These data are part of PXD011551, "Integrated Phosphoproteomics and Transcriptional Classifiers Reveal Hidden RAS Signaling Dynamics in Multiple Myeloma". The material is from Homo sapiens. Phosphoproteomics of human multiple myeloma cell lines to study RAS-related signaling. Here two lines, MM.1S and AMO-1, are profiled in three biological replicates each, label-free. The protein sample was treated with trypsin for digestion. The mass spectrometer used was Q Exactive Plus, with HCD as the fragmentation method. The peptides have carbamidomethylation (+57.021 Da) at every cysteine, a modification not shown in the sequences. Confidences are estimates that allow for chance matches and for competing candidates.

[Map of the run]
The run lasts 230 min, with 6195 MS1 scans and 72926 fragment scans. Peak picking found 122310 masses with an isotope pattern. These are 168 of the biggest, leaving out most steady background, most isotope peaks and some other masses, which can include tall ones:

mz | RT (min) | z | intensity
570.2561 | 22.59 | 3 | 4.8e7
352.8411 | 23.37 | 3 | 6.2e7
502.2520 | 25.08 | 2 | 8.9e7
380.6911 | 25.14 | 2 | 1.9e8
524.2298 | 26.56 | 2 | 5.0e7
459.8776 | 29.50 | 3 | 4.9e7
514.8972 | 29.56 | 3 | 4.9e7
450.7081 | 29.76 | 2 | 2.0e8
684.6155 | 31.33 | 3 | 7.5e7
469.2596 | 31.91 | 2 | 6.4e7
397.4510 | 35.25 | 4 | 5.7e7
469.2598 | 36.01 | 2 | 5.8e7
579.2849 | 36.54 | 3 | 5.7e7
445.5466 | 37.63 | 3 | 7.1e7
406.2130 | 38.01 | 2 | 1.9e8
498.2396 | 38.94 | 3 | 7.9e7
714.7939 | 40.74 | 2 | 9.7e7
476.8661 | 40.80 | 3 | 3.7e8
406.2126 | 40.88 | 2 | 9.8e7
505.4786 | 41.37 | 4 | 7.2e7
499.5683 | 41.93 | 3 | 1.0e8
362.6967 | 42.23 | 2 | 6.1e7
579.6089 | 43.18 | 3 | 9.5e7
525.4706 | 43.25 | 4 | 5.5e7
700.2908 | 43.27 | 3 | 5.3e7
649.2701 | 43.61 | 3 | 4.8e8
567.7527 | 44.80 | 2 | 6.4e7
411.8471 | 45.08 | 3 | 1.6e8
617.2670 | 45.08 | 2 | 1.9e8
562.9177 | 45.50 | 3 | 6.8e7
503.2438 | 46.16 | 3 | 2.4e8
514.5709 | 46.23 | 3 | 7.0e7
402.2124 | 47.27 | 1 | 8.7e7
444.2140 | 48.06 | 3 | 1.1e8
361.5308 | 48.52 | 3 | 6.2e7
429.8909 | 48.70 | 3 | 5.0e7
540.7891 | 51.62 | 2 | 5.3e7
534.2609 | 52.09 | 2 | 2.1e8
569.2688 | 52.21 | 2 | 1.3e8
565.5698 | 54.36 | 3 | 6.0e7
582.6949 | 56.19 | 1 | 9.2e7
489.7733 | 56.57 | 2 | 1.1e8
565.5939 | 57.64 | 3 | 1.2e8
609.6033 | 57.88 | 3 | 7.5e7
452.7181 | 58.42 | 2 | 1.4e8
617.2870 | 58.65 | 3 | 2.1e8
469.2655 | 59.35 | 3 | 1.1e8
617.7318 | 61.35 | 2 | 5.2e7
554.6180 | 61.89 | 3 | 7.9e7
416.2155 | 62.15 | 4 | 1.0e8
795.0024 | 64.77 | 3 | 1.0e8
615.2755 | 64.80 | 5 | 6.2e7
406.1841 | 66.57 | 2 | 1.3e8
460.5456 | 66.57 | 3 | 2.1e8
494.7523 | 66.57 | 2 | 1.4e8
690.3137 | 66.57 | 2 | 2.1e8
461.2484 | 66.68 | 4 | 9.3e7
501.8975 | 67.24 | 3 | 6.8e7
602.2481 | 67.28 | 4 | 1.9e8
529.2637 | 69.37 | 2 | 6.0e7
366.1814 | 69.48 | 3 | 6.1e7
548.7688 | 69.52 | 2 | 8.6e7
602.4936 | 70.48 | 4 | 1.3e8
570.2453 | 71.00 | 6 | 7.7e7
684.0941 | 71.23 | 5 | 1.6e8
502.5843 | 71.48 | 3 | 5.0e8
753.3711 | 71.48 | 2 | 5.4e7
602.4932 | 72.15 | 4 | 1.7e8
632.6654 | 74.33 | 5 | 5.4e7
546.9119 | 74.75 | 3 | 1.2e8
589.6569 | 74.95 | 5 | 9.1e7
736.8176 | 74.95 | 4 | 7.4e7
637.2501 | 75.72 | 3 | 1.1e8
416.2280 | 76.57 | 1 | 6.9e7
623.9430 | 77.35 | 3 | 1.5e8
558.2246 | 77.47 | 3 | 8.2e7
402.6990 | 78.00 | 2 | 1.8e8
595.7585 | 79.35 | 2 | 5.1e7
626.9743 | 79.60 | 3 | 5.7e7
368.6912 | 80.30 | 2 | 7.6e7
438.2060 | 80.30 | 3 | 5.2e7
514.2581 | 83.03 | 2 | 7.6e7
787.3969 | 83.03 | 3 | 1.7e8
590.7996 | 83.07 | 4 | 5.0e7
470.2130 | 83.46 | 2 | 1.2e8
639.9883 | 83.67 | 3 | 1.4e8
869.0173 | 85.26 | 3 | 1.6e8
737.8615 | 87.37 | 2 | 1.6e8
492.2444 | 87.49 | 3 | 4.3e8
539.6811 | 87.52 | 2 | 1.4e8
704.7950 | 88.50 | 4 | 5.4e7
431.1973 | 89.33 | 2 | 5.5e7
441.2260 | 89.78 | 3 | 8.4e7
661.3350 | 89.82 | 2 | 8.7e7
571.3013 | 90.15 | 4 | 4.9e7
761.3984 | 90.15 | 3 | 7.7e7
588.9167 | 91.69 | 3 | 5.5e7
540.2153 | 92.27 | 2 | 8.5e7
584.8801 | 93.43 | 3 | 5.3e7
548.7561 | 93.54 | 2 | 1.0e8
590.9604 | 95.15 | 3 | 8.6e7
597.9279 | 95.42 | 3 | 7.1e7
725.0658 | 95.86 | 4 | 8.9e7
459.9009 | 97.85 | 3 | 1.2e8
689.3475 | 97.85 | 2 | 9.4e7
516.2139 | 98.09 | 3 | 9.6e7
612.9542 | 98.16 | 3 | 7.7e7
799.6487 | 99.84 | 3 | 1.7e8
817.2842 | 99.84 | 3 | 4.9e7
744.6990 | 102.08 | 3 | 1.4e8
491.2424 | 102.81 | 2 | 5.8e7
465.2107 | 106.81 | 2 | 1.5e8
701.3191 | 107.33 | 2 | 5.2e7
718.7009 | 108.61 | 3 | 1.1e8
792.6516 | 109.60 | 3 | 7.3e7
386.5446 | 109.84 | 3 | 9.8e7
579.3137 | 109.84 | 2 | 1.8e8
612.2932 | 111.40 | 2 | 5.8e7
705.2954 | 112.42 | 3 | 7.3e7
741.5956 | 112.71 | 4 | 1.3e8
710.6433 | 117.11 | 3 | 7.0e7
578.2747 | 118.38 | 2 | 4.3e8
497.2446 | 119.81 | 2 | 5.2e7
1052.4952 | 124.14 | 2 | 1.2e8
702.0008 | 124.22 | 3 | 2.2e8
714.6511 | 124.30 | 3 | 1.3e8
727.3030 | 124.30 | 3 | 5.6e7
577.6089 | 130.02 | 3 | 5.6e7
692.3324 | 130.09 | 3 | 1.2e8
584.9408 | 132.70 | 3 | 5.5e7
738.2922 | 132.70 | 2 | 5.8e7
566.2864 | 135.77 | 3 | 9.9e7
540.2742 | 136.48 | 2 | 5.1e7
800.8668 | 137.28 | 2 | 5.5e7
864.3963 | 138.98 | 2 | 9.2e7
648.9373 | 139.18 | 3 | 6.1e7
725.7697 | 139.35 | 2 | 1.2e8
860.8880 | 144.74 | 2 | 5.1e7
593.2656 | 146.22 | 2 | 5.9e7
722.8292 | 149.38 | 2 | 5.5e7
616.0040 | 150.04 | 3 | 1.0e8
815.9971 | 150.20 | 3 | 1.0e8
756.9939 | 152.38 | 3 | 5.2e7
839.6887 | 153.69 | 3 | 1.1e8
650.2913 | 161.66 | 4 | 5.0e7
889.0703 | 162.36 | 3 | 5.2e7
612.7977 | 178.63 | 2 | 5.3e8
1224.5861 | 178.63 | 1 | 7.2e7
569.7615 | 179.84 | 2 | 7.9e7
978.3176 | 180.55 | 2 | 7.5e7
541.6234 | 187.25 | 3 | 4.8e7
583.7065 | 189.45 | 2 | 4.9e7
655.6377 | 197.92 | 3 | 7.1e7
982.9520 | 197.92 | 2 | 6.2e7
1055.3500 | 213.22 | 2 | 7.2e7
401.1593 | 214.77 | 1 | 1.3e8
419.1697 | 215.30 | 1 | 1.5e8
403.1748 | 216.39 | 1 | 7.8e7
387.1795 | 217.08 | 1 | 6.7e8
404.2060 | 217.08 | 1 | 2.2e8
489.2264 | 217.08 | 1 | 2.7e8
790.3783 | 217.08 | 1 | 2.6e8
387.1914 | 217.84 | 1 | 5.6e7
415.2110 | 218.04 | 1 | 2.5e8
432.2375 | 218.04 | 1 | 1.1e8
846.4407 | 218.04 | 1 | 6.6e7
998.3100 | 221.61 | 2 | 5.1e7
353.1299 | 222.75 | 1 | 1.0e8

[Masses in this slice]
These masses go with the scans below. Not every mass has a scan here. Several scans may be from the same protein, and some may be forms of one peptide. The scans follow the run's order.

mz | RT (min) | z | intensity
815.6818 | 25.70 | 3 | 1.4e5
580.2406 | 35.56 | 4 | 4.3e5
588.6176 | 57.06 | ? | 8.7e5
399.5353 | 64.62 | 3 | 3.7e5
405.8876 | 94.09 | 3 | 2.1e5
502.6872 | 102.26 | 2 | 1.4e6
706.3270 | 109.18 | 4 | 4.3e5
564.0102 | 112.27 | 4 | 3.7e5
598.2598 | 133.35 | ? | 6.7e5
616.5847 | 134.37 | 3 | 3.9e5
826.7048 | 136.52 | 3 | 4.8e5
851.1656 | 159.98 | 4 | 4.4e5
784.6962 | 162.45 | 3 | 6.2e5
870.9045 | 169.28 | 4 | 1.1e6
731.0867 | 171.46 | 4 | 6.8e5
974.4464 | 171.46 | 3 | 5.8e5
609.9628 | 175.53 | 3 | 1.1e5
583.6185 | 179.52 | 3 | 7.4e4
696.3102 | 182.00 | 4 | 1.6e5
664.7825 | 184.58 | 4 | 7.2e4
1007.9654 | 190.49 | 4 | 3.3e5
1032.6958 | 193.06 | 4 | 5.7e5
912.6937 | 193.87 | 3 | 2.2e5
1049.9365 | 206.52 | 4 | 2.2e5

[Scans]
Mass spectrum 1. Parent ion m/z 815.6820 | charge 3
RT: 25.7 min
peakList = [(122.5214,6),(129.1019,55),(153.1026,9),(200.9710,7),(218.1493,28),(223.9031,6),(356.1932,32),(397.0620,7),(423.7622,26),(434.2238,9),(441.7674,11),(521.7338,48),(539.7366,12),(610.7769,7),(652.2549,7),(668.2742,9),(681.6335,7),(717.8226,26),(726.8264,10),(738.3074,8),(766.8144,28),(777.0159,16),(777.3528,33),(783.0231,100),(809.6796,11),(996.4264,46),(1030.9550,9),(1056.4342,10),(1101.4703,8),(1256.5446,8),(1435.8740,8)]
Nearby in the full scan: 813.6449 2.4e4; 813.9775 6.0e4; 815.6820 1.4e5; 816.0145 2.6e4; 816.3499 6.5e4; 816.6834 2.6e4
Best candidate: KSAS[+79.9663]PEVSEGHENQHGQESEAK
ID confidence: 80%
Other candidates: KS[+79.9663]ASPEVSEGHENQHGQESEAK (prob. 10%)
Localization is not certain.
From: Ribonuclease H1 (RNASEH1, O60930)
Identified fragments for the leading candidate:
ion	m/z
y_2 +AK	218.1493
y_4 +SE	434.2238
y_11	1256.5446
y_18++	996.4264
y_1-H2O	129.1019
y_19-H3PO4++	1030.9550
b_4-H3PO4	356.1932
b_12-H3PO4++	610.7769
parent-H3PO4+++	783.0231
parent-H2O+++	809.6796

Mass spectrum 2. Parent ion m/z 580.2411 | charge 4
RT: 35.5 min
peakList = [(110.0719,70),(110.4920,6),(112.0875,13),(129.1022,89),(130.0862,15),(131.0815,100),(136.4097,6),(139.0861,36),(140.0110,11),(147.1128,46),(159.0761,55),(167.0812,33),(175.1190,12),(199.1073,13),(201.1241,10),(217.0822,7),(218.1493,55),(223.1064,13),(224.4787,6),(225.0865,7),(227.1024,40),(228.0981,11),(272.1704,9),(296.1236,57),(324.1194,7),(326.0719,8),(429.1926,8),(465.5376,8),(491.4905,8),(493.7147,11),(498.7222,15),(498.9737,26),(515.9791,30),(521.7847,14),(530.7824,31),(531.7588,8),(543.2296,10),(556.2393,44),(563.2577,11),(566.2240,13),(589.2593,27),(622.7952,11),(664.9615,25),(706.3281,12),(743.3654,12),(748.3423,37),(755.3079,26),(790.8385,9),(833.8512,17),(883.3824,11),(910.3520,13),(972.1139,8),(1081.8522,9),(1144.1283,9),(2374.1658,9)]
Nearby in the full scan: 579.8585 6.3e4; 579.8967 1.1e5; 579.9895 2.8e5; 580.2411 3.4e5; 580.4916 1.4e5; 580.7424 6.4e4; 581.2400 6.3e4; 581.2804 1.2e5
Best candidate: SAS[+79.9663]PEVSEGHENQHGQESEAK isolated at M+1
ID confidence: 90%
Other candidates: none
From: Ribonuclease H1 (RNASEH1, O60930)
Identified fragments:
ion	m/z
y_1 +K	147.1128
y_2 +A	218.1493
y_5 +ESE	563.2577
y_7 +GQ	748.3423
y_15++	833.8512
y_15+++	556.2393
y_16++ +V	883.3824
y_16+++	589.2593
b_2 +SA	159.0761
b_3 +S[+79.9663]	326.0719
y_1-H2O	129.1022
y_1-NH3	130.0862
y_2-NH3	201.1241
y_9-NH3++	498.7222
b_3-H3PO4	228.0981
a_2	131.0815
internal PE-CO	199.1073
internal SE	217.0822
internal PE	227.1024
imm H	110.0719

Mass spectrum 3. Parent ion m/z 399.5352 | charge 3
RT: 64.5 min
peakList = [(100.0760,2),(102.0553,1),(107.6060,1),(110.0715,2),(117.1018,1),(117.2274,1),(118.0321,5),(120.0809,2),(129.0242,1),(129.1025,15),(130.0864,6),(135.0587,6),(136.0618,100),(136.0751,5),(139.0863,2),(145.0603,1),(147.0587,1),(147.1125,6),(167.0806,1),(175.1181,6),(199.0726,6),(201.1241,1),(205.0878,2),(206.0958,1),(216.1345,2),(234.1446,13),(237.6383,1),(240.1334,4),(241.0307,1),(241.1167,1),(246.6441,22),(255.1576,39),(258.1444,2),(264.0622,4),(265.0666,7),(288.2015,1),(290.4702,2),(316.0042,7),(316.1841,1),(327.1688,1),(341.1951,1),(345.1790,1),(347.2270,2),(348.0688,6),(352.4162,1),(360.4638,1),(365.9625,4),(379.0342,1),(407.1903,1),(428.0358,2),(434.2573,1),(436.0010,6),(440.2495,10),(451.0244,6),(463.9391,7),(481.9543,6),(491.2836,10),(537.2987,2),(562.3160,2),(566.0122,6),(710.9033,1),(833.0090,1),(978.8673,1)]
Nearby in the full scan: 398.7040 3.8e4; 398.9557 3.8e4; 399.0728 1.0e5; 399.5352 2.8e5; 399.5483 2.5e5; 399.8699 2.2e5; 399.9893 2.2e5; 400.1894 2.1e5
Best candidate: KELS[+79.9663]PAGSISK
ID confidence: 99%
Other candidates: none
From: Poly(A)-specific ribonuclease PARN (PARN, O95453)
Identified fragments:
ion	m/z
y_1 +K	147.1125
y_2 +S	234.1446
y_3 +I	347.2270
y_4 +S	434.2573
y_5 +G	491.2836
y_6 +A	562.3160
b_2 +KE	258.1444
y_1-H2O	129.1025
y_1-NH3	130.0864
y_2-H2O	216.1345
b_2-H2O	240.1334
b_2-NH3	241.1167
b_4-H3PO4	440.2495
b_5-H3PO4	537.2987
imm E	102.0553

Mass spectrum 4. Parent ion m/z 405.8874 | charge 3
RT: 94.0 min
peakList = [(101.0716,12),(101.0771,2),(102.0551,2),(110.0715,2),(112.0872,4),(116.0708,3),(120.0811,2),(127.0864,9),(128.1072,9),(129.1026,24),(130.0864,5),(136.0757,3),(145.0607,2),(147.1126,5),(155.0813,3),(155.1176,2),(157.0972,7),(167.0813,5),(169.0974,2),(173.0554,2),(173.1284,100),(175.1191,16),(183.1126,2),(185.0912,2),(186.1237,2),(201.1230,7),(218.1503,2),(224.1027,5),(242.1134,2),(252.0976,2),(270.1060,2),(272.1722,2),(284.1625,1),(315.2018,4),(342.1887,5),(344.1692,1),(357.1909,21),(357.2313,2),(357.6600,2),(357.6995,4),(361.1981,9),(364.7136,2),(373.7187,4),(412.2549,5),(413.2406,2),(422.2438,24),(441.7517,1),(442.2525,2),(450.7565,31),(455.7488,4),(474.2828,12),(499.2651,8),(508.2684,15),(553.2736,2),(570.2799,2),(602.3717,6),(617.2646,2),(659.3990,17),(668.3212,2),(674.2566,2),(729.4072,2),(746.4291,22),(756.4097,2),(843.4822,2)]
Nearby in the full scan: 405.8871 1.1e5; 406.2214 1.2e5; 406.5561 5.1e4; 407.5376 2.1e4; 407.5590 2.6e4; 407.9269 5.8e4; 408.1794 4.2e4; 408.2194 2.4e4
Best candidate: TVDGPSGKLWR
ID confidence: 99%
Other candidates: none
From: Glyceraldehyde-3-phosphate dehydrogenase (GAPDH, P04406)
Identified fragments:
ion	m/z
y_1 +R	175.1191
y_2 +W	361.1981
y_3 +L	474.2828
y_4 +K	602.3717
y_5 +G	659.3990
y_6 +S	746.4291
y_6++	373.7187
y_7 +P	843.4822
y_7++	422.2438
y_8++ +G	450.7565
y_9++ +D	508.2684
b_2 +TV	201.1230
y_2-NH3	344.1692
y_6-NH3	729.4072
y_6-H2O++	364.7136
y_7-H2O++	413.2406
y_8-H2O++	441.7517
y_9-H2O++	499.2651
b_2-H2O	183.1126
a_2	173.1284
internal GP-CO	127.0864
internal SG	145.0607
internal GP	155.0813
internal PS-CO	157.0972
internal PS-H2O	167.0813
internal DG	173.0554
internal PS	185.0912
internal GK	186.1237
internal GPS-H2O	224.1027
internal GPS	242.1134
internal DGP	270.1060
imm R-NH3	112.0872

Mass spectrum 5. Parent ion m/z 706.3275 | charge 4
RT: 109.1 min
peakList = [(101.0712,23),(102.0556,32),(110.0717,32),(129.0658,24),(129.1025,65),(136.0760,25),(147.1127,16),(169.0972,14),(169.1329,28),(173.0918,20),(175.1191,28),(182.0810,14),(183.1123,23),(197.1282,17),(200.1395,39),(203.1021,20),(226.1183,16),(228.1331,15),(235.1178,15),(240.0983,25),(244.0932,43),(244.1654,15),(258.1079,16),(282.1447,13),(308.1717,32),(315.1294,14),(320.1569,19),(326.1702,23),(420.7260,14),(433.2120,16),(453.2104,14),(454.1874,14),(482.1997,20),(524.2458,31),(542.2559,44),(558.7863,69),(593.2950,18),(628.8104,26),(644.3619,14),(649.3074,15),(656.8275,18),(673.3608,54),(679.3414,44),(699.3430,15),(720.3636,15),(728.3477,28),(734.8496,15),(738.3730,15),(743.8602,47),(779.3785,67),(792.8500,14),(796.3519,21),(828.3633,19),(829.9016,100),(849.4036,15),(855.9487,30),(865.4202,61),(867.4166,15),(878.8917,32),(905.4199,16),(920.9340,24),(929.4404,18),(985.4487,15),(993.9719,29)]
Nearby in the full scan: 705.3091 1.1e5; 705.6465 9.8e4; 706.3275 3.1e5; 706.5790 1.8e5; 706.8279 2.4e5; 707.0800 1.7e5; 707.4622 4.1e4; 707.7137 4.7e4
Best candidate: QVAGDAPVEQATAETAS[+79.9663]PVHREEHGR
ID confidence: 99%
Other candidates: none
From: Ras-responsive element-binding protein 1 (RREB1, Q92766)
Identified fragments:
ion	m/z
y_1 +R	175.1191
y_9++	558.7863
y_13++	792.8500
y_14++ +A	828.3633
y_15++ +T	878.8917
b_2 +QV	228.1331
b_6	542.2559
b_8 +PV	738.3730
b_9 +E	867.4166
y_10-H3PO4++	593.2950
y_11-H3PO4++	628.8104
y_12-H3PO4++	679.3414
y_13-H3PO4++	743.8602
y_14-H3PO4++	779.3785
y_15-H3PO4++	829.9016
y_16-H3PO4++	865.4202
y_17-H3PO4++	929.4404
y_18-H3PO4++	993.9719
b_3-NH3	282.1447
b_5-H2O	453.2104
b_5-NH3	454.1874
b_6-H2O	524.2458
b_8-H2O	720.3636
b_9-H2O	849.4036
a_1	101.0712
a_2	200.1395
internal AG	129.0658
internal AP	169.0972
internal PV-CO	169.1329
internal AT	173.0918
internal PV	197.1282
internal EQ-H2O	240.0983
internal AGD	244.0932
internal EQ	258.1079
internal AGDA	315.1294
internal PVE	326.1702
imm E	102.0556
imm H	110.0717

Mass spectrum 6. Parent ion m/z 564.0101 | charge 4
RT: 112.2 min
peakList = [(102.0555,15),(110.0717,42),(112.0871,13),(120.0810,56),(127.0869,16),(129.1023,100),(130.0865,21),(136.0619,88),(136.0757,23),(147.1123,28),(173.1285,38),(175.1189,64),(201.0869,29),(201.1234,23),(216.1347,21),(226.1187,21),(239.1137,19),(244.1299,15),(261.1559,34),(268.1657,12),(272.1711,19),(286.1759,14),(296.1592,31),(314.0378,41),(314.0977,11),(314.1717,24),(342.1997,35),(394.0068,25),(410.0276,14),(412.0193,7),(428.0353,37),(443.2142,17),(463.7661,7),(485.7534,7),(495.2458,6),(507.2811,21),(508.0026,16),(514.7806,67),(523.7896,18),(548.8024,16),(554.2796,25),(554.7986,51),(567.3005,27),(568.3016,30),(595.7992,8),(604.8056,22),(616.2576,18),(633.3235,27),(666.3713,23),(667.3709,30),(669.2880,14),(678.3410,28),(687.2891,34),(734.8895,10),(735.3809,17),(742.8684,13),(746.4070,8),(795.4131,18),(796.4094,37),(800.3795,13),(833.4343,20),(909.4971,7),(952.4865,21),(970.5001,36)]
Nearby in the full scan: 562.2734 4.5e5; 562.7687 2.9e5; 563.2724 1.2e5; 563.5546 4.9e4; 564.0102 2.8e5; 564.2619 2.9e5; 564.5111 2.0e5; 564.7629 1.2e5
Best candidate: SKS[+79.9663]EDSALFTHHSLGSEVNK
ID confidence: 45%
Other candidates: SKSEDS[+79.9663]ALFTHHSLGSEVNK (prob. 45%); S[+79.9663]KSEDSALFTHHSLGSEVNK (prob. 10%)
Localization is not certain.
From: DNA endonuclease RBBP8 (RBBP8, Q99708)
Identified fragments for the leading candidate:
ion	m/z
y_1 +K	147.1123
y_2 +N	261.1559
y_6	633.3235
y_7 +L	746.4070
y_8 +S	833.4343
y_9 +H	970.5001
y_9++	485.7534
y_10++ +H	554.2796
y_11++ +T	604.8056
y_12++ +F	678.3410
y_13++ +L	734.8895
b_2 +SK	216.1347
y_1-H2O	129.1023
y_1-NH3	130.0865
y_2-NH3	244.1299
y_9-H2O	952.4865
y_11-H2O++	595.7992
b_6-H3PO4	616.2576
b_7-H3PO4	687.2891
b_8-H3PO4	800.3795
imm E	102.0555
imm H	110.0717
imm F	120.0810

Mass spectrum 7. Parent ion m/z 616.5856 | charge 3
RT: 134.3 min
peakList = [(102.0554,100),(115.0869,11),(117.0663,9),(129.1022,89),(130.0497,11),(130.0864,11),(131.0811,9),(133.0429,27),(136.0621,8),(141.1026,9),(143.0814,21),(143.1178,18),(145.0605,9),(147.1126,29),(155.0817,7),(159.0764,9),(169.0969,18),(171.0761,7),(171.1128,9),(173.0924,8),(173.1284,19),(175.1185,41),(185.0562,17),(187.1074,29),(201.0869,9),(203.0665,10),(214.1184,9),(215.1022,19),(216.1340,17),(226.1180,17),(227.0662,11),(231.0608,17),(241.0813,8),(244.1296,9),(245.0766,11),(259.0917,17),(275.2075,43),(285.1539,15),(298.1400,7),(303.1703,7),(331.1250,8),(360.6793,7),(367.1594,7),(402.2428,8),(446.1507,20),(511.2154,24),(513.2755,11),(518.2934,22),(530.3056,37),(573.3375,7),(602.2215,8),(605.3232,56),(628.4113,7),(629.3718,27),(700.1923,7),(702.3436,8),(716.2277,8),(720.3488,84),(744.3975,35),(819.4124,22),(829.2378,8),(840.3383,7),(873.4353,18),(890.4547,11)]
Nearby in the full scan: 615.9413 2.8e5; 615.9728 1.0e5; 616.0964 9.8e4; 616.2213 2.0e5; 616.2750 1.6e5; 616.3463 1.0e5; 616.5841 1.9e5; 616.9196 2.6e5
Best candidate: SGCS[+79.9663]DLEEAVDSGADKK
ID confidence: 80%
Other candidates: S[+79.9663]GCSDLEEAVDSGADKK (prob. 15%)
Localization is not certain.
From: Golgi-specific brefeldin A-resistance guanine nucleotide exchange factor 1 (GBF1, Q92538)
Identified fragments for the leading candidate:
ion	m/z
y_1 +K	147.1126
y_2 +K	275.2075
y_5 +GAD	518.2934
y_6 +S	605.3232
y_6++	303.1703
y_7 +D	720.3488
y_7++	360.6793
y_8 +V	819.4124
y_9 +A	890.4547
b_2 +SG	145.0605
b_6	700.1923
b_7 +E	829.2378
y_1-H2O	129.1022
y_1-NH3	130.0864
y_3-NH3++	187.1074
y_7-H2O	702.3436
y_9-NH3	873.4353
b_6-H3PO4	602.2215
a_2	117.0663
internal DSGA	331.1250
imm E	102.0554
imm C(cam)	133.0429

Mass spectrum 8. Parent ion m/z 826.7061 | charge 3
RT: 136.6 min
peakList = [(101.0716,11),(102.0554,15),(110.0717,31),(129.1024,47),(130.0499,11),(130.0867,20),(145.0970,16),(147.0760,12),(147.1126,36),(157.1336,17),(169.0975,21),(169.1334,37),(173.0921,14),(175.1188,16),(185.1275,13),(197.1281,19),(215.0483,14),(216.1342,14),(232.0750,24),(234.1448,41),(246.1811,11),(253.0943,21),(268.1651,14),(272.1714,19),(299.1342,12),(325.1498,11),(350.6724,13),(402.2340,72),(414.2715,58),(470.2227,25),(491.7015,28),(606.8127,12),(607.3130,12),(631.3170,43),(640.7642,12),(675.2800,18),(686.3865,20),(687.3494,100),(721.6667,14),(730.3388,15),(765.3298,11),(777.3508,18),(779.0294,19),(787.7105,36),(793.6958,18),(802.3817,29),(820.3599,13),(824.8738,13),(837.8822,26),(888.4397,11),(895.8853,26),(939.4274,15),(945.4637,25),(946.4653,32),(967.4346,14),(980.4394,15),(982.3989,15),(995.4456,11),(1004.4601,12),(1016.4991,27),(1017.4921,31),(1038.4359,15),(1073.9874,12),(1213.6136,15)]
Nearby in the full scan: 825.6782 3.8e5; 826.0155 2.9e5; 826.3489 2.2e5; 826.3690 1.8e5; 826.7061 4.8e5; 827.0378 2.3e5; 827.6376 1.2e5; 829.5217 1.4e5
Best candidate: TATS[+79.9663]PKETVEEGVEHDPGMPASK isolated at M+1
ID confidence: 75%
Other candidates: TAT[+79.9663]SPKETVEEGVEHDPGMPASK isolated at M+1 (prob. 10%)
Localization is not certain.
From: Histone-lysine N-methyltransferase, H3 lysine-36 specific (NSD1, Q96L73)
Identified fragments for the leading candidate:
ion	m/z
y_1 +K	147.1126
y_2 +S	234.1448
y_4 +PA	402.2340
y_7 +PGM	687.3494
y_8 +D	802.3817
y_9 +H	939.4274
y_9++	470.2227
b_2 +TA	173.0921
b_9	995.4456
b_16++	895.8853
b_19++ +PGM	1038.4359
y_1-H2O	129.1024
y_1-NH3	130.0867
y_2-H2O	216.1342
a_2	145.0970
parent-H2O+++	820.3599
imm E	102.0554
imm H	110.0717

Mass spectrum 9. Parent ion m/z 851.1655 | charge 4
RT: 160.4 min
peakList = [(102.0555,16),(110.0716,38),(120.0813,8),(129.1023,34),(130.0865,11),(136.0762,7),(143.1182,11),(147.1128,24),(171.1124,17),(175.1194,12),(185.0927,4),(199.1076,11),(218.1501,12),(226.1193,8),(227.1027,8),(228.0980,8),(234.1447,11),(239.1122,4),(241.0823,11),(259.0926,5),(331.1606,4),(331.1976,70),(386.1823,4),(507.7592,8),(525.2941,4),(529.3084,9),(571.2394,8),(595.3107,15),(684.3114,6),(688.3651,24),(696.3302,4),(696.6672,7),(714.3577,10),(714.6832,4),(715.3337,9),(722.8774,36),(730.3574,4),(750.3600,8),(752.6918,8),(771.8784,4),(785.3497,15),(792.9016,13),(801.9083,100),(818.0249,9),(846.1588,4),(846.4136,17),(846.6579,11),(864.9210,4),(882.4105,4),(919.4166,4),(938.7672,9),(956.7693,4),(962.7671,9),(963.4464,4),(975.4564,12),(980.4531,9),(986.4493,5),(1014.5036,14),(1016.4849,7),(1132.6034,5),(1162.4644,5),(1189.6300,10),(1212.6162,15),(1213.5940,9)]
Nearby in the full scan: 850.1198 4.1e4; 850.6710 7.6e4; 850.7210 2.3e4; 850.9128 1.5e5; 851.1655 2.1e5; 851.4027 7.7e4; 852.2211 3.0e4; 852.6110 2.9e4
Best candidate: GLLSNHTGSPRS[+79.9663]PSTTYLHTPTPSEDAAIPSK isolated at M+2
ID confidence: 30%
Other candidates: GLLSNHTGS[+79.9663]PRSPSTTYLHTPTPSEDAAIPSK isolated at M+2 (prob. 25%); GLLS[+79.9663]NHTGSPRSPSTTYLHTPTPSEDAAIPSK isolated at M+2 (prob. 10%); GLLSNHTGSPRSPSTTY[+79.9663]LHTPTPSEDAAIPSK isolated at M+2 (prob. 10%)
Localization is not certain.
From: Chromatin assembly factor 1 subunit A (CHAF1A, Q13111), if the peptide is right
Identified fragments for the leading candidate:
ion	m/z
y_1 +K	147.1128
y_2 +S	234.1447
y_3 +P	331.1976
y_10	1014.5036
y_10++	507.7592
y_12 +PT	1212.6162
b_2 +GL	171.1124
b_18++	975.4564
b_19+++ +H	696.3302
b_26+++	938.7672
y_1-H2O	129.1023
y_1-NH3	130.0865
b_12-H3PO4++	595.3107
b_13-NH3++	684.3114
a_2	143.1182
parent-H2O++++	846.1588
parent-NH3++++	846.4136
internal PSEDAA	571.2394
imm E	102.0555
imm H	110.0716
imm Y	136.0762
b_19+++ M+1	696.6672
parent-NH3++++ M+1	846.6579

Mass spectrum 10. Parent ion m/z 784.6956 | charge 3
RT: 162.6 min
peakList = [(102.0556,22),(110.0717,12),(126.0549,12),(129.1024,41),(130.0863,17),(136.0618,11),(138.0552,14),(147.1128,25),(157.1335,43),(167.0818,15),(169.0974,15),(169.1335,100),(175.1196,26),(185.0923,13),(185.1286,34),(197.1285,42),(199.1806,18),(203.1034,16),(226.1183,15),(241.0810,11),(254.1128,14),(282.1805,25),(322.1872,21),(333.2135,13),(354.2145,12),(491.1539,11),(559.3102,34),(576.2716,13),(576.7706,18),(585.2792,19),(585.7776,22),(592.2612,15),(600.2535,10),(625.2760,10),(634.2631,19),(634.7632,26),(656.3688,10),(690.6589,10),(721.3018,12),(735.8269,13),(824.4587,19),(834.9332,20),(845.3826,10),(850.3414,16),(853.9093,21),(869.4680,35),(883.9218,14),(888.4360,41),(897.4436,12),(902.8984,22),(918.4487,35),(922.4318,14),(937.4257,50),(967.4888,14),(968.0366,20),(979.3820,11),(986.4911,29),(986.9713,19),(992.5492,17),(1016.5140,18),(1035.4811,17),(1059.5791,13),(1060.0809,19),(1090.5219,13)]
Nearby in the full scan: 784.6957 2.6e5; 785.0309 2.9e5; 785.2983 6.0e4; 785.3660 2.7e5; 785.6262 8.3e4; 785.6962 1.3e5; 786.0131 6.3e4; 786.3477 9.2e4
Best candidate: unassigned

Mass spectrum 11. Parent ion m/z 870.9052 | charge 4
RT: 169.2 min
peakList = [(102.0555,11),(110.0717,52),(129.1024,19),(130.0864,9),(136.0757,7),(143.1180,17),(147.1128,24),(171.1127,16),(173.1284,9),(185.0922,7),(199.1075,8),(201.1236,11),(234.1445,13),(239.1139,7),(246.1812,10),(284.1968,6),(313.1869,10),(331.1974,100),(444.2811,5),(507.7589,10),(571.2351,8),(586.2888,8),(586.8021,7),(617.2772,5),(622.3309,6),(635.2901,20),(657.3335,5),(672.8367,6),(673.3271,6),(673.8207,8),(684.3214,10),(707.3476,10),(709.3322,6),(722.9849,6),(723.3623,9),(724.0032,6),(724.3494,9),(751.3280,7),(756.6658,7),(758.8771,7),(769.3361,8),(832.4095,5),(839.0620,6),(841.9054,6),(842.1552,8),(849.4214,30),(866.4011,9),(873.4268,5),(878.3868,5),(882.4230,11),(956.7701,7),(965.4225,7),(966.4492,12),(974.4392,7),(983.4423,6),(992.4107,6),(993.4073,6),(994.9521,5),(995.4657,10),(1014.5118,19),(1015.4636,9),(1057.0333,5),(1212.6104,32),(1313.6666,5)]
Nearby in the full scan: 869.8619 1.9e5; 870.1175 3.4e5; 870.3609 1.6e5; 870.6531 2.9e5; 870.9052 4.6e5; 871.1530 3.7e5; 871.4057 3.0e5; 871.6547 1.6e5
Best candidate: GLLSNHTGS[+79.9663]PRS[+79.9663]PSTTYLHTPTPSEDAAIPSK isolated at M+1
ID confidence: 80%
Other candidates: GLLSNHT[+79.9663]GSPRS[+79.9663]PSTTYLHTPTPSEDAAIPSK isolated at M+1 (prob. 5%)
Localization is not certain.
From: Chromatin assembly factor 1 subunit A (CHAF1A, Q13111)
Identified fragments for the leading candidate:
ion	m/z
y_1 +K	147.1128
y_2 +S	234.1445
y_3 +P	331.1974
y_4 +I	444.2811
y_10	1014.5118
y_10++	507.7589
y_12 +PT	1212.6104
y_13 +T	1313.6666
y_13++	657.3335
y_20++	1057.0333
b_2 +GL	171.1127
b_3 +L	284.1968
b_6 +SNH	622.3309
b_19+++	722.9849
b_20+++ +T	756.6658
b_26+++	965.4225
y_1-H2O	129.1024
y_1-NH3	130.0864
y_3-H2O	313.1869
b_9-H3PO4	849.4214
b_12-H3PO4++	635.2901
b_18-H3PO4++	966.4492
a_2	143.1180
parent-NH3++++	866.4011
internal LS-CO	173.1284
internal PS	185.0922
internal TP	199.1075
internal LS	201.1236
internal HT	239.1139
internal PSEDAA	571.2351
imm E	102.0555
imm H	110.0717
imm Y	136.0757

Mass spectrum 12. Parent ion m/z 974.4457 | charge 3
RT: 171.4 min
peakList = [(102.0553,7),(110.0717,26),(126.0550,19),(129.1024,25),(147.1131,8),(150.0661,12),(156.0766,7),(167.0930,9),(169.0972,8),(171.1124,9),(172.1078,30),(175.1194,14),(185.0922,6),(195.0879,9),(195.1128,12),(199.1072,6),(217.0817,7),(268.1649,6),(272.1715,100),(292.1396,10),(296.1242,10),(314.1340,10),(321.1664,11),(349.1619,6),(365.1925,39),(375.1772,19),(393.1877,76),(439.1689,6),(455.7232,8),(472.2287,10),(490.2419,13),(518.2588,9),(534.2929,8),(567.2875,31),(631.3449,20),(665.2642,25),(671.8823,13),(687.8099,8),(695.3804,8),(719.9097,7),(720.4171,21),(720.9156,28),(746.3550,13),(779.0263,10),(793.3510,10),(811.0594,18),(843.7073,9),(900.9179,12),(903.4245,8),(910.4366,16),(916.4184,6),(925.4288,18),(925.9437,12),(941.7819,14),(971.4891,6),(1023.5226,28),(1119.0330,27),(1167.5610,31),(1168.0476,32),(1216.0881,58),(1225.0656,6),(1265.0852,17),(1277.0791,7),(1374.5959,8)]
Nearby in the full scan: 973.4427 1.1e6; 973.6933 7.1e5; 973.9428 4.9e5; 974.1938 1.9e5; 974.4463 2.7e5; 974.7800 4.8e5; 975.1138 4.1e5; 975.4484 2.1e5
Best candidate: TPGHPPPPEIPSELGACDFEKPES[+79.9663]PR
ID confidence: 99%
Other candidates: none
From: Golgi-specific brefeldin A-resistance guanine nucleotide exchange factor 1 (GBF1, Q92538)
Identified fragments:
ion	m/z
y_1 +R	175.1194
y_2 +P	272.1715
y_3 +S[+79.9663]	439.1689
y_5 +PE	665.2642
y_6 +K	793.3510
b_2 +TP	199.1072
b_4 +GH	393.1877
b_5 +P	490.2419
b_9	910.4366
b_9++	455.7232
b_10 +I	1023.5226
y_5-H3PO4	567.2875
y_6-H3PO4	695.3804
y_8-H3PO4	971.4891
y_12-H3PO4	1374.5959
y_12-H3PO4++	687.8099
y_16-H3PO4++	900.9179
y_20-H3PO4++	1119.0330
y_21-H3PO4++	1167.5610
y_22-H3PO4++	1216.0881
b_4-H2O	375.1772
b_5-H2O	472.2287
a_2	171.1124
a_4	365.1925
parent-H3PO4+++	941.7819
internal GH-CO	167.0930
internal PS	185.0922
internal GH	195.0879
internal PP	195.1128
internal SE	217.0817
internal PGH	292.1396
internal PSE-H2O	296.1242
internal PSE	314.1340
internal PPPPE	518.2588
internal PPPEI	534.2929
internal PPPPEI	631.3449
imm E	102.0553
imm H	110.0717

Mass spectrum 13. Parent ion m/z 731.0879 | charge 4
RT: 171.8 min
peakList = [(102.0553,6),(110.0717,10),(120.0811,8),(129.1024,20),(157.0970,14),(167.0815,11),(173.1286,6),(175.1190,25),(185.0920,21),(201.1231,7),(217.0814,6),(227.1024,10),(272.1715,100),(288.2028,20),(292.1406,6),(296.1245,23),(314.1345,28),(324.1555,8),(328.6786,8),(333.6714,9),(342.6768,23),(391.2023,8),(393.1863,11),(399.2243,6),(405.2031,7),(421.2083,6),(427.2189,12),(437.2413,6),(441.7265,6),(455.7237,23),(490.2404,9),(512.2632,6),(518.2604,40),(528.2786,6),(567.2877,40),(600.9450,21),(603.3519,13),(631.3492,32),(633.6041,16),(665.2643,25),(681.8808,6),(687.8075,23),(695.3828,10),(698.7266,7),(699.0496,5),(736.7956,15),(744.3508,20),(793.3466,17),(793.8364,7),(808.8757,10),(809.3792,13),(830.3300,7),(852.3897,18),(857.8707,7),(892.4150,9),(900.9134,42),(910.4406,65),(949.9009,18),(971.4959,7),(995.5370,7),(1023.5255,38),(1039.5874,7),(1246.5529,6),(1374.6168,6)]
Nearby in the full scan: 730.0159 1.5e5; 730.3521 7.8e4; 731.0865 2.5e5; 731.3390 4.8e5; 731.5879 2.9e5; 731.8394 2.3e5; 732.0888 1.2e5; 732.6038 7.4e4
Same neutral mass as scan 12, in a different charge state and at about the same time. Recurring here: scan 12's b_4, b_5, b_9, b_9++, b_10, y_1, y_2 and y_5.
Best candidate: TPGHPPPPEIPSELGACDFEKPES[+79.9663]PR
ID confidence: 99%
Other candidates: none
From: Golgi-specific brefeldin A-resistance guanine nucleotide exchange factor 1 (GBF1, Q92538)
Identified fragments:
ion	m/z
y_1 +R	175.1190
y_2 +P	272.1715
y_5 +PES[+79.9663]	665.2643
y_12++	736.7956
y_16++	949.9009
y_16+++	633.6041
b_4	393.1863
b_5 +P	490.2404
b_7++ +PP	342.6768
b_8++ +P	391.2023
b_9 +E	910.4406
b_9++	455.7237
b_10 +I	1023.5255
b_10++	512.2632
y_5-H3PO4	567.2877
y_6-H3PO4	695.3828
y_8-H3PO4	971.4959
y_10-H3PO4	1246.5529
y_12-H3PO4	1374.6168
y_12-H3PO4++	687.8075
y_13-H3PO4++	744.3508
y_14-H3PO4++	808.8757
y_15-H3PO4++	852.3897
y_16-H3PO4++	900.9134
b_7-H2O++	333.6714
internal PS-CO	157.0970
internal PS-H2O	167.0815
internal PS	185.0920
internal SE	217.0814
internal PE	227.1024
internal PGH	292.1406
internal PSE-H2O	296.1245
internal PSE	314.1345
internal PPE	324.1555
internal PPPE	421.2083
internal EIPS	427.2189
internal PPEI	437.2413
internal PPPPE	518.2604
imm E	102.0553
imm H	110.0717
imm F	120.0811
y_14-H3PO4++ M+1	809.3792

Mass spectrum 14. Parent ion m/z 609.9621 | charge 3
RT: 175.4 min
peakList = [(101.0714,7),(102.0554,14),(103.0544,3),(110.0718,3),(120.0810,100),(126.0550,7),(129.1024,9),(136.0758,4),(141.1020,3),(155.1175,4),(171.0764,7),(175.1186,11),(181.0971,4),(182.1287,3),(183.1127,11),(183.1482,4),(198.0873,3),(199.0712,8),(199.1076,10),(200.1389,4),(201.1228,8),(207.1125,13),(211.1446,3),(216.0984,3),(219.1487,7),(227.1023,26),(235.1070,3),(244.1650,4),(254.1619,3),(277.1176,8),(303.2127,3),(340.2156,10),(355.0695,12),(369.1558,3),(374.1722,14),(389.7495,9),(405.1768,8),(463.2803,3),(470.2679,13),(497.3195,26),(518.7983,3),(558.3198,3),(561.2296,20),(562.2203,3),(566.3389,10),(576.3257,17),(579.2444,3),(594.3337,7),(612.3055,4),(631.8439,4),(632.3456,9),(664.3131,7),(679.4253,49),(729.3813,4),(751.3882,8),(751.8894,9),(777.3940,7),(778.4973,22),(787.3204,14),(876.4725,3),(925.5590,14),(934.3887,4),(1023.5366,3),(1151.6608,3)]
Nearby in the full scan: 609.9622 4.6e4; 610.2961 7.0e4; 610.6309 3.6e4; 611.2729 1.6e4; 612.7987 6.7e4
Best candidate: QSSFEPEFVIS[+79.9663]PRPK
ID confidence: 99%
Other candidates: none
From: RecQ-mediated genome instability protein 1 (RMI1, Q9H9A7)
Identified fragments:
ion	m/z
y_2 +PK	244.1650
y_4 +PR	497.3195
y_5 +S[+79.9663]	664.3131
y_6 +I	777.3940
y_7 +V	876.4725
y_8 +F	1023.5366
b_2 +QS	216.0984
b_5 +SFE	579.2444
y_1-H2O	129.1024
y_5-H3PO4	566.3389
y_6-H3PO4	679.4253
y_6-H3PO4++	340.2156
y_7-H3PO4	778.4973
y_7-H3PO4++	389.7495
y_8-H3PO4	925.5590
y_8-H3PO4++	463.2803
y_10-H3PO4	1151.6608
y_10-H3PO4++	576.3257
b_2-H2O	198.0873
b_2-NH3	199.0712
b_5-H2O	561.2296
b_5-NH3	562.2203
b_7-H2O	787.3204
b_8-H2O	934.3887
a_1	101.0714
internal EP-CO	199.1076
internal SF-CO	207.1125
internal EP	227.1023
internal SF	235.1070
internal PR	254.1619
internal FE	277.1176
internal FEP	374.1722
imm E	102.0554
imm F	120.0810

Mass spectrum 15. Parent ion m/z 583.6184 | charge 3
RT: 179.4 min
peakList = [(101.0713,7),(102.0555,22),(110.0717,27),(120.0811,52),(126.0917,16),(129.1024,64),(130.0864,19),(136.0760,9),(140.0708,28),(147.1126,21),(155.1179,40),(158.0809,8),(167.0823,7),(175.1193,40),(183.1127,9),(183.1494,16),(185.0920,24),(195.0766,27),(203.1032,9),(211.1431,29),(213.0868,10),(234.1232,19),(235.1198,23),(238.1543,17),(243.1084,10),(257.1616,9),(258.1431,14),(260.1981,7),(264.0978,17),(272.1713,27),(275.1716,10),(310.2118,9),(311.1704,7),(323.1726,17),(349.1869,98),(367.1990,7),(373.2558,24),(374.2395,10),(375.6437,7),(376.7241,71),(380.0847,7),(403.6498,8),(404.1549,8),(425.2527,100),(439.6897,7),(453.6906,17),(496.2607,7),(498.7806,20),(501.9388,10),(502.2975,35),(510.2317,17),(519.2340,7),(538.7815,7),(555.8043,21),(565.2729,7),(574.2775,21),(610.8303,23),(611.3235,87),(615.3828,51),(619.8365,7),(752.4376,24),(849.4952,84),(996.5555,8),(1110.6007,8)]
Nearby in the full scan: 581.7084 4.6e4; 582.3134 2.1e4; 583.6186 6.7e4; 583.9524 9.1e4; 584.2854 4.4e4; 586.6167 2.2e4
Best candidate: ETS[+79.9663]LQNFPHIEVVR
ID confidence: 65%
Other candidates: ET[+79.9663]SLQNFPHIEVVR (prob. 30%)
Localization is not certain.
From: DNA endonuclease RBBP8 (RBBP8, Q99708)
Identified fragments for the leading candidate:
ion	m/z
y_1 +R	175.1193
y_3 +VV	373.2558
y_4 +E	502.2975
y_5 +I	615.3828
y_6 +H	752.4376
y_6++	376.7241
y_7 +P	849.4952
y_7++	425.2527
y_8 +F	996.5555
y_8++	498.7806
y_9 +N	1110.6007
y_9++	555.8043
y_10++ +Q	619.8365
y_2-NH3	257.1616
y_10-H2O++	610.8303
y_10-NH3++	611.3235
b_2-H2O	213.0868
b_3-H2O	380.0847
a_1	102.0555
a_2	203.1032
internal PH	235.1198
internal QN	243.1084
imm Q	101.0713
imm H	110.0717
imm F	120.0811

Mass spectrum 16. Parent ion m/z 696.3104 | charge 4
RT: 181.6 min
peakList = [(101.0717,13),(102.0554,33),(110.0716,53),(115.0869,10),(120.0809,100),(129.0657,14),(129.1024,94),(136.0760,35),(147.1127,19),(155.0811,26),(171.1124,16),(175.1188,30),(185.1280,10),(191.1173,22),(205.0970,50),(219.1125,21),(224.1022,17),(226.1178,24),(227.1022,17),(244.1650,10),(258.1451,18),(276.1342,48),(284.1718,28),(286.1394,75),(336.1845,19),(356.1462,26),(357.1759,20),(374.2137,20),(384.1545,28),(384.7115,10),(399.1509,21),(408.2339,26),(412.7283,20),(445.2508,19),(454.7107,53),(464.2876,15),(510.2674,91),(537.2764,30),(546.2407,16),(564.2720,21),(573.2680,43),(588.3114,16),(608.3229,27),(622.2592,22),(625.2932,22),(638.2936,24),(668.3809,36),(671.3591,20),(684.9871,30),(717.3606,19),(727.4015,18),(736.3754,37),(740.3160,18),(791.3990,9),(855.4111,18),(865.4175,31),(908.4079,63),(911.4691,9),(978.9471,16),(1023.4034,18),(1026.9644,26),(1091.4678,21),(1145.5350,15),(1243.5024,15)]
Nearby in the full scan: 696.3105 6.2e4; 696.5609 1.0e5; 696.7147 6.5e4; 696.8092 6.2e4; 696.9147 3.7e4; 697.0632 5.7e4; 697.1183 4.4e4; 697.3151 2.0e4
Best candidate: GDLAFGAPGPRPPS[+79.9663]PFDDPADDPEHK
ID confidence: 90%
Other candidates: none
From: Mediator of RNA polymerase II transcription subunit 12 (MED12, Q93074)
Identified fragments:
ion	m/z
y_1 +K	147.1127
y_2 +H	284.1718
y_4 +PE	510.2674
y_5 +D	625.2932
y_6 +D	740.3160
y_8 +PA	908.4079
y_8++	454.7107
b_3 +GDL	286.1394
b_4 +A	357.1759
y_1-H2O	129.1024
y_19-H3PO4++	1026.9644
b_10-H2O	865.4175
b_13-H2O++	608.3229
a_3	258.1451
internal GAP	226.1178
internal AFG	276.1342
internal DDPA	399.1509
internal PGPR	408.2339
imm E	102.0554
imm H	110.0716
imm F	120.0809

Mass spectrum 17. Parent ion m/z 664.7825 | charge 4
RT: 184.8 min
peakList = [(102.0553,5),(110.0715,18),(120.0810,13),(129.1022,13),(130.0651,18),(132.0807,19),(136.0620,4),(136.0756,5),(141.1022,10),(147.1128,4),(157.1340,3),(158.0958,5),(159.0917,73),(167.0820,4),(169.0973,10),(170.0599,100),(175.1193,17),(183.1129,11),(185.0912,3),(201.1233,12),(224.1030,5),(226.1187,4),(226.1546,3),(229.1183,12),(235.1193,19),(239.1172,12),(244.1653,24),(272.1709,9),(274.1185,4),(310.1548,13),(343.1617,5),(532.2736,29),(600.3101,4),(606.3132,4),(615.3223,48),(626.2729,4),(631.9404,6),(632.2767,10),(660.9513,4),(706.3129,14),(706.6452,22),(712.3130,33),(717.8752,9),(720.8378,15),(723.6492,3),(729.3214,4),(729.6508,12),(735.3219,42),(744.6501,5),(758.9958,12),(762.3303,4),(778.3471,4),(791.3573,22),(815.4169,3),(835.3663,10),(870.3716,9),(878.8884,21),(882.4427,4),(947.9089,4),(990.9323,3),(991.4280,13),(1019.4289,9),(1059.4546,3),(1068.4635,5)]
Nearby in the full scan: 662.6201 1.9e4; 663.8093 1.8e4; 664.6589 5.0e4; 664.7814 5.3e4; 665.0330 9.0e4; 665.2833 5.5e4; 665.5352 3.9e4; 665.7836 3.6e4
Best candidate: WPAS[+79.9663]PGSHSNDDFDNWSTFRPR
ID confidence: 98%
Other candidates: none
From: Forkhead box protein O1 (FOXO1, Q12778)
Identified fragments:
ion	m/z
y_1 +R	175.1193
y_2 +P	272.1709
y_8++	532.2736
y_11++ +DFD	720.8378
y_12++ +D	778.3471
y_13++ +N	835.3663
y_14++ +S	878.8884
y_15+++ +H	631.9404
y_16++ +S	990.9323
y_16+++	660.9513
y_17++ +G	1019.4289
y_18+++ +P	712.3130
y_14-NH3++	870.3716
y_18-NH3++	1059.4546
imm H	110.0715
imm F	120.0810
imm W	159.0917
y_15+++ M+1	632.2767

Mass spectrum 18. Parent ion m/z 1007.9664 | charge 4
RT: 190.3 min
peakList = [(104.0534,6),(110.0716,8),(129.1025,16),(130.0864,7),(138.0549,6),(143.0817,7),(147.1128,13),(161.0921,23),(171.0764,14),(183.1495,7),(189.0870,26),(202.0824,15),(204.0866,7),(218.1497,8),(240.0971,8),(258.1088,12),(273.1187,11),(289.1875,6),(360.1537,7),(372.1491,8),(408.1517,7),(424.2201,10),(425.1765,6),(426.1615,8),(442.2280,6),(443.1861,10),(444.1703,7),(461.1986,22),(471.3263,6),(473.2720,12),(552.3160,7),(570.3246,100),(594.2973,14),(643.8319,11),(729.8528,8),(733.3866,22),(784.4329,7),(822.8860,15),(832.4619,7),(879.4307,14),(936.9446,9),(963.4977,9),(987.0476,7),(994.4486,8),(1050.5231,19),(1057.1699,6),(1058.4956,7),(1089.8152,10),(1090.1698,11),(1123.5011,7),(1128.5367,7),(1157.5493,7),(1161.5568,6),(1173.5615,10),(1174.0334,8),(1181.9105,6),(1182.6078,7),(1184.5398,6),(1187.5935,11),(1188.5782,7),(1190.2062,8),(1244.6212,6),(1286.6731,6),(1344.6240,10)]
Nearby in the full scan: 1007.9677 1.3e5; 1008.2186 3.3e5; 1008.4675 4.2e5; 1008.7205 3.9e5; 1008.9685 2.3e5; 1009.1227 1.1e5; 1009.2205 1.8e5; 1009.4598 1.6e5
Best candidate: TSSNASTISGRLS[+79.9663]PIMTEQDDLGEGDVHSMVYPPSAAK
ID confidence: 65%
Other candidates: TSSNASTIS[+79.9663]GRLSPIMTEQDDLGEGDVHSMVYPPSAAK (prob. 15%); TSSNAST[+79.9663]ISGRLSPIMTEQDDLGEGDVHSMVYPPSAAK (prob. 5%)
Localization is not certain.
From: Forkhead box protein O1 (FOXO1, Q12778)
Identified fragments for the leading candidate:
ion	m/z
y_1 +K	147.1128
y_2 +A	218.1497
y_3 +A	289.1875
y_5 +PS	473.2720
y_6 +P	570.3246
y_7 +Y	733.3866
y_8 +V	832.4619
y_9 +M	963.4977
y_10 +S	1050.5231
y_11 +H	1187.5935
y_11++	594.2973
y_12++ +V	643.8319
y_14++ +GD	729.8528
y_16++ +GE	822.8860
y_17++ +L	879.4307
y_18++ +D	936.9446
y_19++ +D	994.4486
y_20++ +Q	1058.4956
y_33+++	1190.2062
b_2 +TS	189.0870
b_5 +SNA	461.1986
y_1-H2O	129.1025
y_1-NH3	130.0864
y_6-H2O	552.3160
b_2-H2O	171.0764
b_3-H2O	258.1088
b_4-H2O	372.1491
b_5-H2O	443.1861
b_5-NH3	444.1703
b_13-H3PO4	1244.6212
a_2	161.0921
internal AA	143.0817
internal SN	202.0824
internal SNA	273.1187
internal SSNA	360.1537
internal PPSAA	424.2201
imm M	104.0534
imm H	110.0716

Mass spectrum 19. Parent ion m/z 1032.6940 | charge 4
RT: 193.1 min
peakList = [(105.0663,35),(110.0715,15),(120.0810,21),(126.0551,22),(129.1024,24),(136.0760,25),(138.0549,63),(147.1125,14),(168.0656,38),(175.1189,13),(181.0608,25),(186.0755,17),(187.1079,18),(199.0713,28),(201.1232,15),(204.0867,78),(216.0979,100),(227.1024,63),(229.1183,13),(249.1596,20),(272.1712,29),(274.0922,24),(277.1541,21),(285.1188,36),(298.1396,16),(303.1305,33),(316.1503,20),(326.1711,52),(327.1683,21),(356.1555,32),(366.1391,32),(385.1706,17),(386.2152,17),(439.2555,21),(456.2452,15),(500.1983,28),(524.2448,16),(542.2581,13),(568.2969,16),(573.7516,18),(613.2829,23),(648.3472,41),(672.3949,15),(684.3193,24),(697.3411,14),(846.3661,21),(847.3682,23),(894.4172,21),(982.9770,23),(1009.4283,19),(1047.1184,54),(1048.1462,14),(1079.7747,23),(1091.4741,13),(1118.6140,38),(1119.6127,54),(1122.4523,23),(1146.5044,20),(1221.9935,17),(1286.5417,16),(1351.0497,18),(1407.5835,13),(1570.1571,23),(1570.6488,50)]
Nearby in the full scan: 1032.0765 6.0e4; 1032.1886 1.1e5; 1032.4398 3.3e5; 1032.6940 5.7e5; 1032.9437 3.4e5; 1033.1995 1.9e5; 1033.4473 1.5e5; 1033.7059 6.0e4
Best candidate: SQSASVESIPEVLEECTS[+79.9663]PADHSDSASVHDMDYVNPR isolated at M+2
ID confidence: 30%
Other candidates: SQSASVESIPEVLEECTSPADHSDS[+79.9663]ASVHDMDYVNPR isolated at M+2 (prob. 25%); SQSASVESIPEVLEECTSPADHS[+79.9663]DSASVHDMDYVNPR isolated at M+2 (prob. 20%); SQSASVESIPEVLEECTSPADHSDSAS[+79.9663]VHDMDYVNPR isolated at M+2 (prob. 10%)
Localization is not certain.
From: Golgi-specific brefeldin A-resistance guanine nucleotide exchange factor 1 (GBF1, Q92538)
Identified fragments for the leading candidate:
ion	m/z
y_1 +R	175.1189
y_2 +P	272.1712
y_3 +N	386.2152
y_5 +YV	648.3472
y_7 +MD	894.4172
y_8 +D	1009.4283
y_9 +H	1146.5044
y_9++	573.7516
y_27++	1570.6488
y_28+++ +P	1079.7747
b_2 +SQ	216.0979
b_3 +S	303.1305
y_20-H3PO4++	1091.4741
y_22-H3PO4++	1221.9935
y_23-H3PO4++	1286.5417
y_24-H3PO4++	1351.0497
y_25-H3PO4++	1407.5835
y_28-H3PO4++	1570.1571
b_2-NH3	199.0713
b_3-H2O	285.1188
b_4-H2O	356.1555
b_6-H2O	542.2581
internal SVE-H2O	298.1396
internal SVE	316.1503
internal PEV	326.1711
internal IPEV	439.2555
internal PEVLE	568.2969
internal PEVLEE	697.3411
imm H	110.0715
imm Y	136.0760

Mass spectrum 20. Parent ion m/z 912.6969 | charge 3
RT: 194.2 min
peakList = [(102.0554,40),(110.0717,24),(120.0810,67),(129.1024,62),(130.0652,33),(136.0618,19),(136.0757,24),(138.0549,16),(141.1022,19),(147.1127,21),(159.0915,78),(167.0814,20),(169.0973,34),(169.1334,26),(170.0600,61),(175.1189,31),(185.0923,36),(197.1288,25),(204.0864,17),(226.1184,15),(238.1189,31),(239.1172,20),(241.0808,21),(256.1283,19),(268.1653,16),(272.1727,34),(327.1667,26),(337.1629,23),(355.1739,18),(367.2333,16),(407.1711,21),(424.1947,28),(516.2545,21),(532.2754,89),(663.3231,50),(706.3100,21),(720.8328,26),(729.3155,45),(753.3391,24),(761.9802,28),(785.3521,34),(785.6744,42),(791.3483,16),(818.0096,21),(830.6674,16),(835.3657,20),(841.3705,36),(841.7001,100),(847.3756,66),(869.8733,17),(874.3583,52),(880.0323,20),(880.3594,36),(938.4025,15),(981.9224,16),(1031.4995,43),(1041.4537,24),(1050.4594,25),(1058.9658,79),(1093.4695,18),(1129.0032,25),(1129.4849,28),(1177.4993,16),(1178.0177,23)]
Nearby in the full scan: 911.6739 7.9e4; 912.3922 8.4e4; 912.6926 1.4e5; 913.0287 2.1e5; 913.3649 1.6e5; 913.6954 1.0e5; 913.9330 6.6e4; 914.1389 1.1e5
Relative to scan 17, this peptide measures about 79.97 Da heavier. Shared peaks include that scan's y_1, y_2, y_8++, y_11++ and y_13++.
Best candidate: WPAS[+79.9663]PGSHS[+79.9663]NDDFDNWSTFRPR
ID confidence: 95%
Other candidates: none
From: Forkhead box protein O1 (FOXO1, Q12778)
Identified fragments:
ion	m/z
y_1 +R	175.1189
y_2 +P	272.1727
y_8++	532.2754
y_10++ +FD	663.3231
y_11++ +D	720.8328
y_13++ +ND	835.3657
b_3 +WPA	355.1739
y_14-H3PO4++	869.8733
y_15-H3PO4++	938.4025
y_16-H3PO4++	981.9224
y_18-H3PO4++	1058.9658
b_3-H2O	337.1629
b_4-H3PO4	424.1947
parent-H3PO4+++	880.0323
imm H	110.0717
imm F	120.0810
imm W	159.0915
parent-H3PO4+++ M+1	880.3594

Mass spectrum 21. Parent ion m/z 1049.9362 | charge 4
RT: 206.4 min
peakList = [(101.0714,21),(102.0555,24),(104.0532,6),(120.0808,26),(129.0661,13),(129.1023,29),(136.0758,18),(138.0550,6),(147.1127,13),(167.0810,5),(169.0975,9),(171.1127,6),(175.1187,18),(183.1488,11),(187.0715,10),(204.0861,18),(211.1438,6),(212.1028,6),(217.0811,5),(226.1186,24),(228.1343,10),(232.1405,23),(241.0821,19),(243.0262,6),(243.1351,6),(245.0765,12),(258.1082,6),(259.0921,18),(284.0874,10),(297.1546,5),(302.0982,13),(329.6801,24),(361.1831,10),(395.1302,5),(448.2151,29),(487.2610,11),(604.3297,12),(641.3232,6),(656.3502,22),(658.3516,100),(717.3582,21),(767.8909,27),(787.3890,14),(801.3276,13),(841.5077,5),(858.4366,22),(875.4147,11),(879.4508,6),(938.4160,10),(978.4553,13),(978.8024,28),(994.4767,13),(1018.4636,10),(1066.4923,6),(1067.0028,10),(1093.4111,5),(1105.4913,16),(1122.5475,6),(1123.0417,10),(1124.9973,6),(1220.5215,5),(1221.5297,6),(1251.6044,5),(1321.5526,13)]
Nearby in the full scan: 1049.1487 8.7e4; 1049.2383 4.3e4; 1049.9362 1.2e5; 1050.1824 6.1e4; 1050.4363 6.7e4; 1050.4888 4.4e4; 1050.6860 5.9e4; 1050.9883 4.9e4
Best candidate: NLS[+79.9663]PSQEEAGLEDGVS[+79.9663]GEISDTELEQTDSCAEPLSEGR isolated at M+1
ID confidence: 40%
Other candidates: NLS[+79.9663]PSQEEAGLEDGVSGEIS[+79.9663]DTELEQTDSCAEPLSEGR isolated at M+1 (prob. 30%); NLS[+79.9663]PSQEEAGLEDGVSGEISDT[+79.9663]ELEQTDSCAEPLSEGR isolated at M+1 (prob. 10%)
Localization is not certain.
From: Poly(A)-specific ribonuclease PARN (PARN, O95453), if the peptide is right
Identified fragments for the leading candidate:
ion	m/z
y_1 +R	175.1187
y_2 +G	232.1405
y_3 +E	361.1831
y_4 +S	448.2151
y_6 +PL	658.3516
y_6++	329.6801
y_7 +E	787.3890
y_8 +A	858.4366
y_9 +C	1018.4636
y_10 +S	1105.4913
y_11 +D	1220.5215
b_2 +NL	228.1343
b_3 +S[+79.9663]	395.1302
b_10	1093.4111
y_6-NH3	641.3232
b_3-H3PO4	297.1546
b_9-H3PO4	938.4160
internal EAG	258.1082
internal EDG-H2O	284.0874
internal EDG	302.0982
imm Q	101.0714
imm E	102.0555
y_11 M+1	1221.5297

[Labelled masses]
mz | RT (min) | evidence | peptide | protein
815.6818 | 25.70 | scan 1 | KSAS[+79.9663]PEVSEGHENQHGQESEAK (site uncertain) | RNASEH1
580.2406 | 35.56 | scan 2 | SAS[+79.9663]PEVSEGHENQHGQESEAK isolated at M+1 | RNASEH1
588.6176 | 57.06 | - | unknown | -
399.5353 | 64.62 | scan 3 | KELS[+79.9663]PAGSISK | PARN
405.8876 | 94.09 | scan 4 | TVDGPSGKLWR | GAPDH
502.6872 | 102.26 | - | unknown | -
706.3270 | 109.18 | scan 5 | QVAGDAPVEQATAETAS[+79.9663]PVHREEHGR | RREB1
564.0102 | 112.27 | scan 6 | SKS[+79.9663]EDSALFTHHSLGSEVNK (site uncertain) | RBBP8
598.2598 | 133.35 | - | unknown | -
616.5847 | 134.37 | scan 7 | SGCS[+79.9663]DLEEAVDSGADKK (site uncertain) | GBF1
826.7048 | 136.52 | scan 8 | TATS[+79.9663]PKETVEEGVEHDPGMPASK isolated at M+1 (site uncertain) | NSD1
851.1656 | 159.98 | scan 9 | GLLSNHTGSPRS[+79.9663]PSTTYLHTPTPSEDAAIPSK isolated at M+2 (only a guess) | CHAF1A, if the peptide is right
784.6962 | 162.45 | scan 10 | unknown | -
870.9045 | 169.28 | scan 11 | GLLSNHTGS[+79.9663]PRS[+79.9663]PSTTYLHTPTPSEDAAIPSK isolated at M+1 (site uncertain) | CHAF1A
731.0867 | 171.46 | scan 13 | TPGHPPPPEIPSELGACDFEKPES[+79.9663]PR | GBF1
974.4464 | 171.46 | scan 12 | TPGHPPPPEIPSELGACDFEKPES[+79.9663]PR | GBF1
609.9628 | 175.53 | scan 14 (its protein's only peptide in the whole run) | QSSFEPEFVIS[+79.9663]PRPK | RMI1 (rests on one peptide)
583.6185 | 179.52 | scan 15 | ETS[+79.9663]LQNFPHIEVVR (site uncertain) | RBBP8
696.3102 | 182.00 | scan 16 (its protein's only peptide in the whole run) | GDLAFGAPGPRPPS[+79.9663]PFDDPADDPEHK | MED12 (rests on one peptide)
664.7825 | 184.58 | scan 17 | WPAS[+79.9663]PGSHSNDDFDNWSTFRPR | FOXO1
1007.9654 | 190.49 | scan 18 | TSSNASTISGRLS[+79.9663]PIMTEQDDLGEGDVHSMVYPPSAAK (site uncertain) | FOXO1
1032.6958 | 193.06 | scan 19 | SQSASVESIPEVLEECTS[+79.9663]PADHSDSASVHDMDYVNPR isolated at M+2 (site uncertain) | GBF1
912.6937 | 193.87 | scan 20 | WPAS[+79.9663]PGSHS[+79.9663]NDDFDNWSTFRPR | FOXO1
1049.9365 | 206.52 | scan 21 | NLS[+79.9663]PSQEEAGLEDGVS[+79.9663]GEISDTELEQTDSCAEPLSEGR isolated at M+1 (only a guess) | PARN, if the peptide is right

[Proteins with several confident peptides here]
- Scans 1 and 2: 2 peptides of Ribonuclease H1 (RNASEH1, O60930). These scans cover residues 73-94 of its 286 residues.
- Scans 6 and 15: 2 peptides of DNA endonuclease RBBP8 (RBBP8, Q99708). These scans cover residues 377-396 and 787-800 of its 897 residues.
- Scans 7, 12, 13 and 19: 3 peptides of Golgi-specific brefeldin A-resistance guanine nucleotide exchange factor 1 (GBF1, Q92538). These scans cover residues 346-382, 660-676 and 1751-1776 of its 1860 residues.
- Scans 17, 18 and 20: 2 peptides of Forkhead box protein O1 (FOXO1, Q12778). These scans cover residues 295-354 of its 655 residues.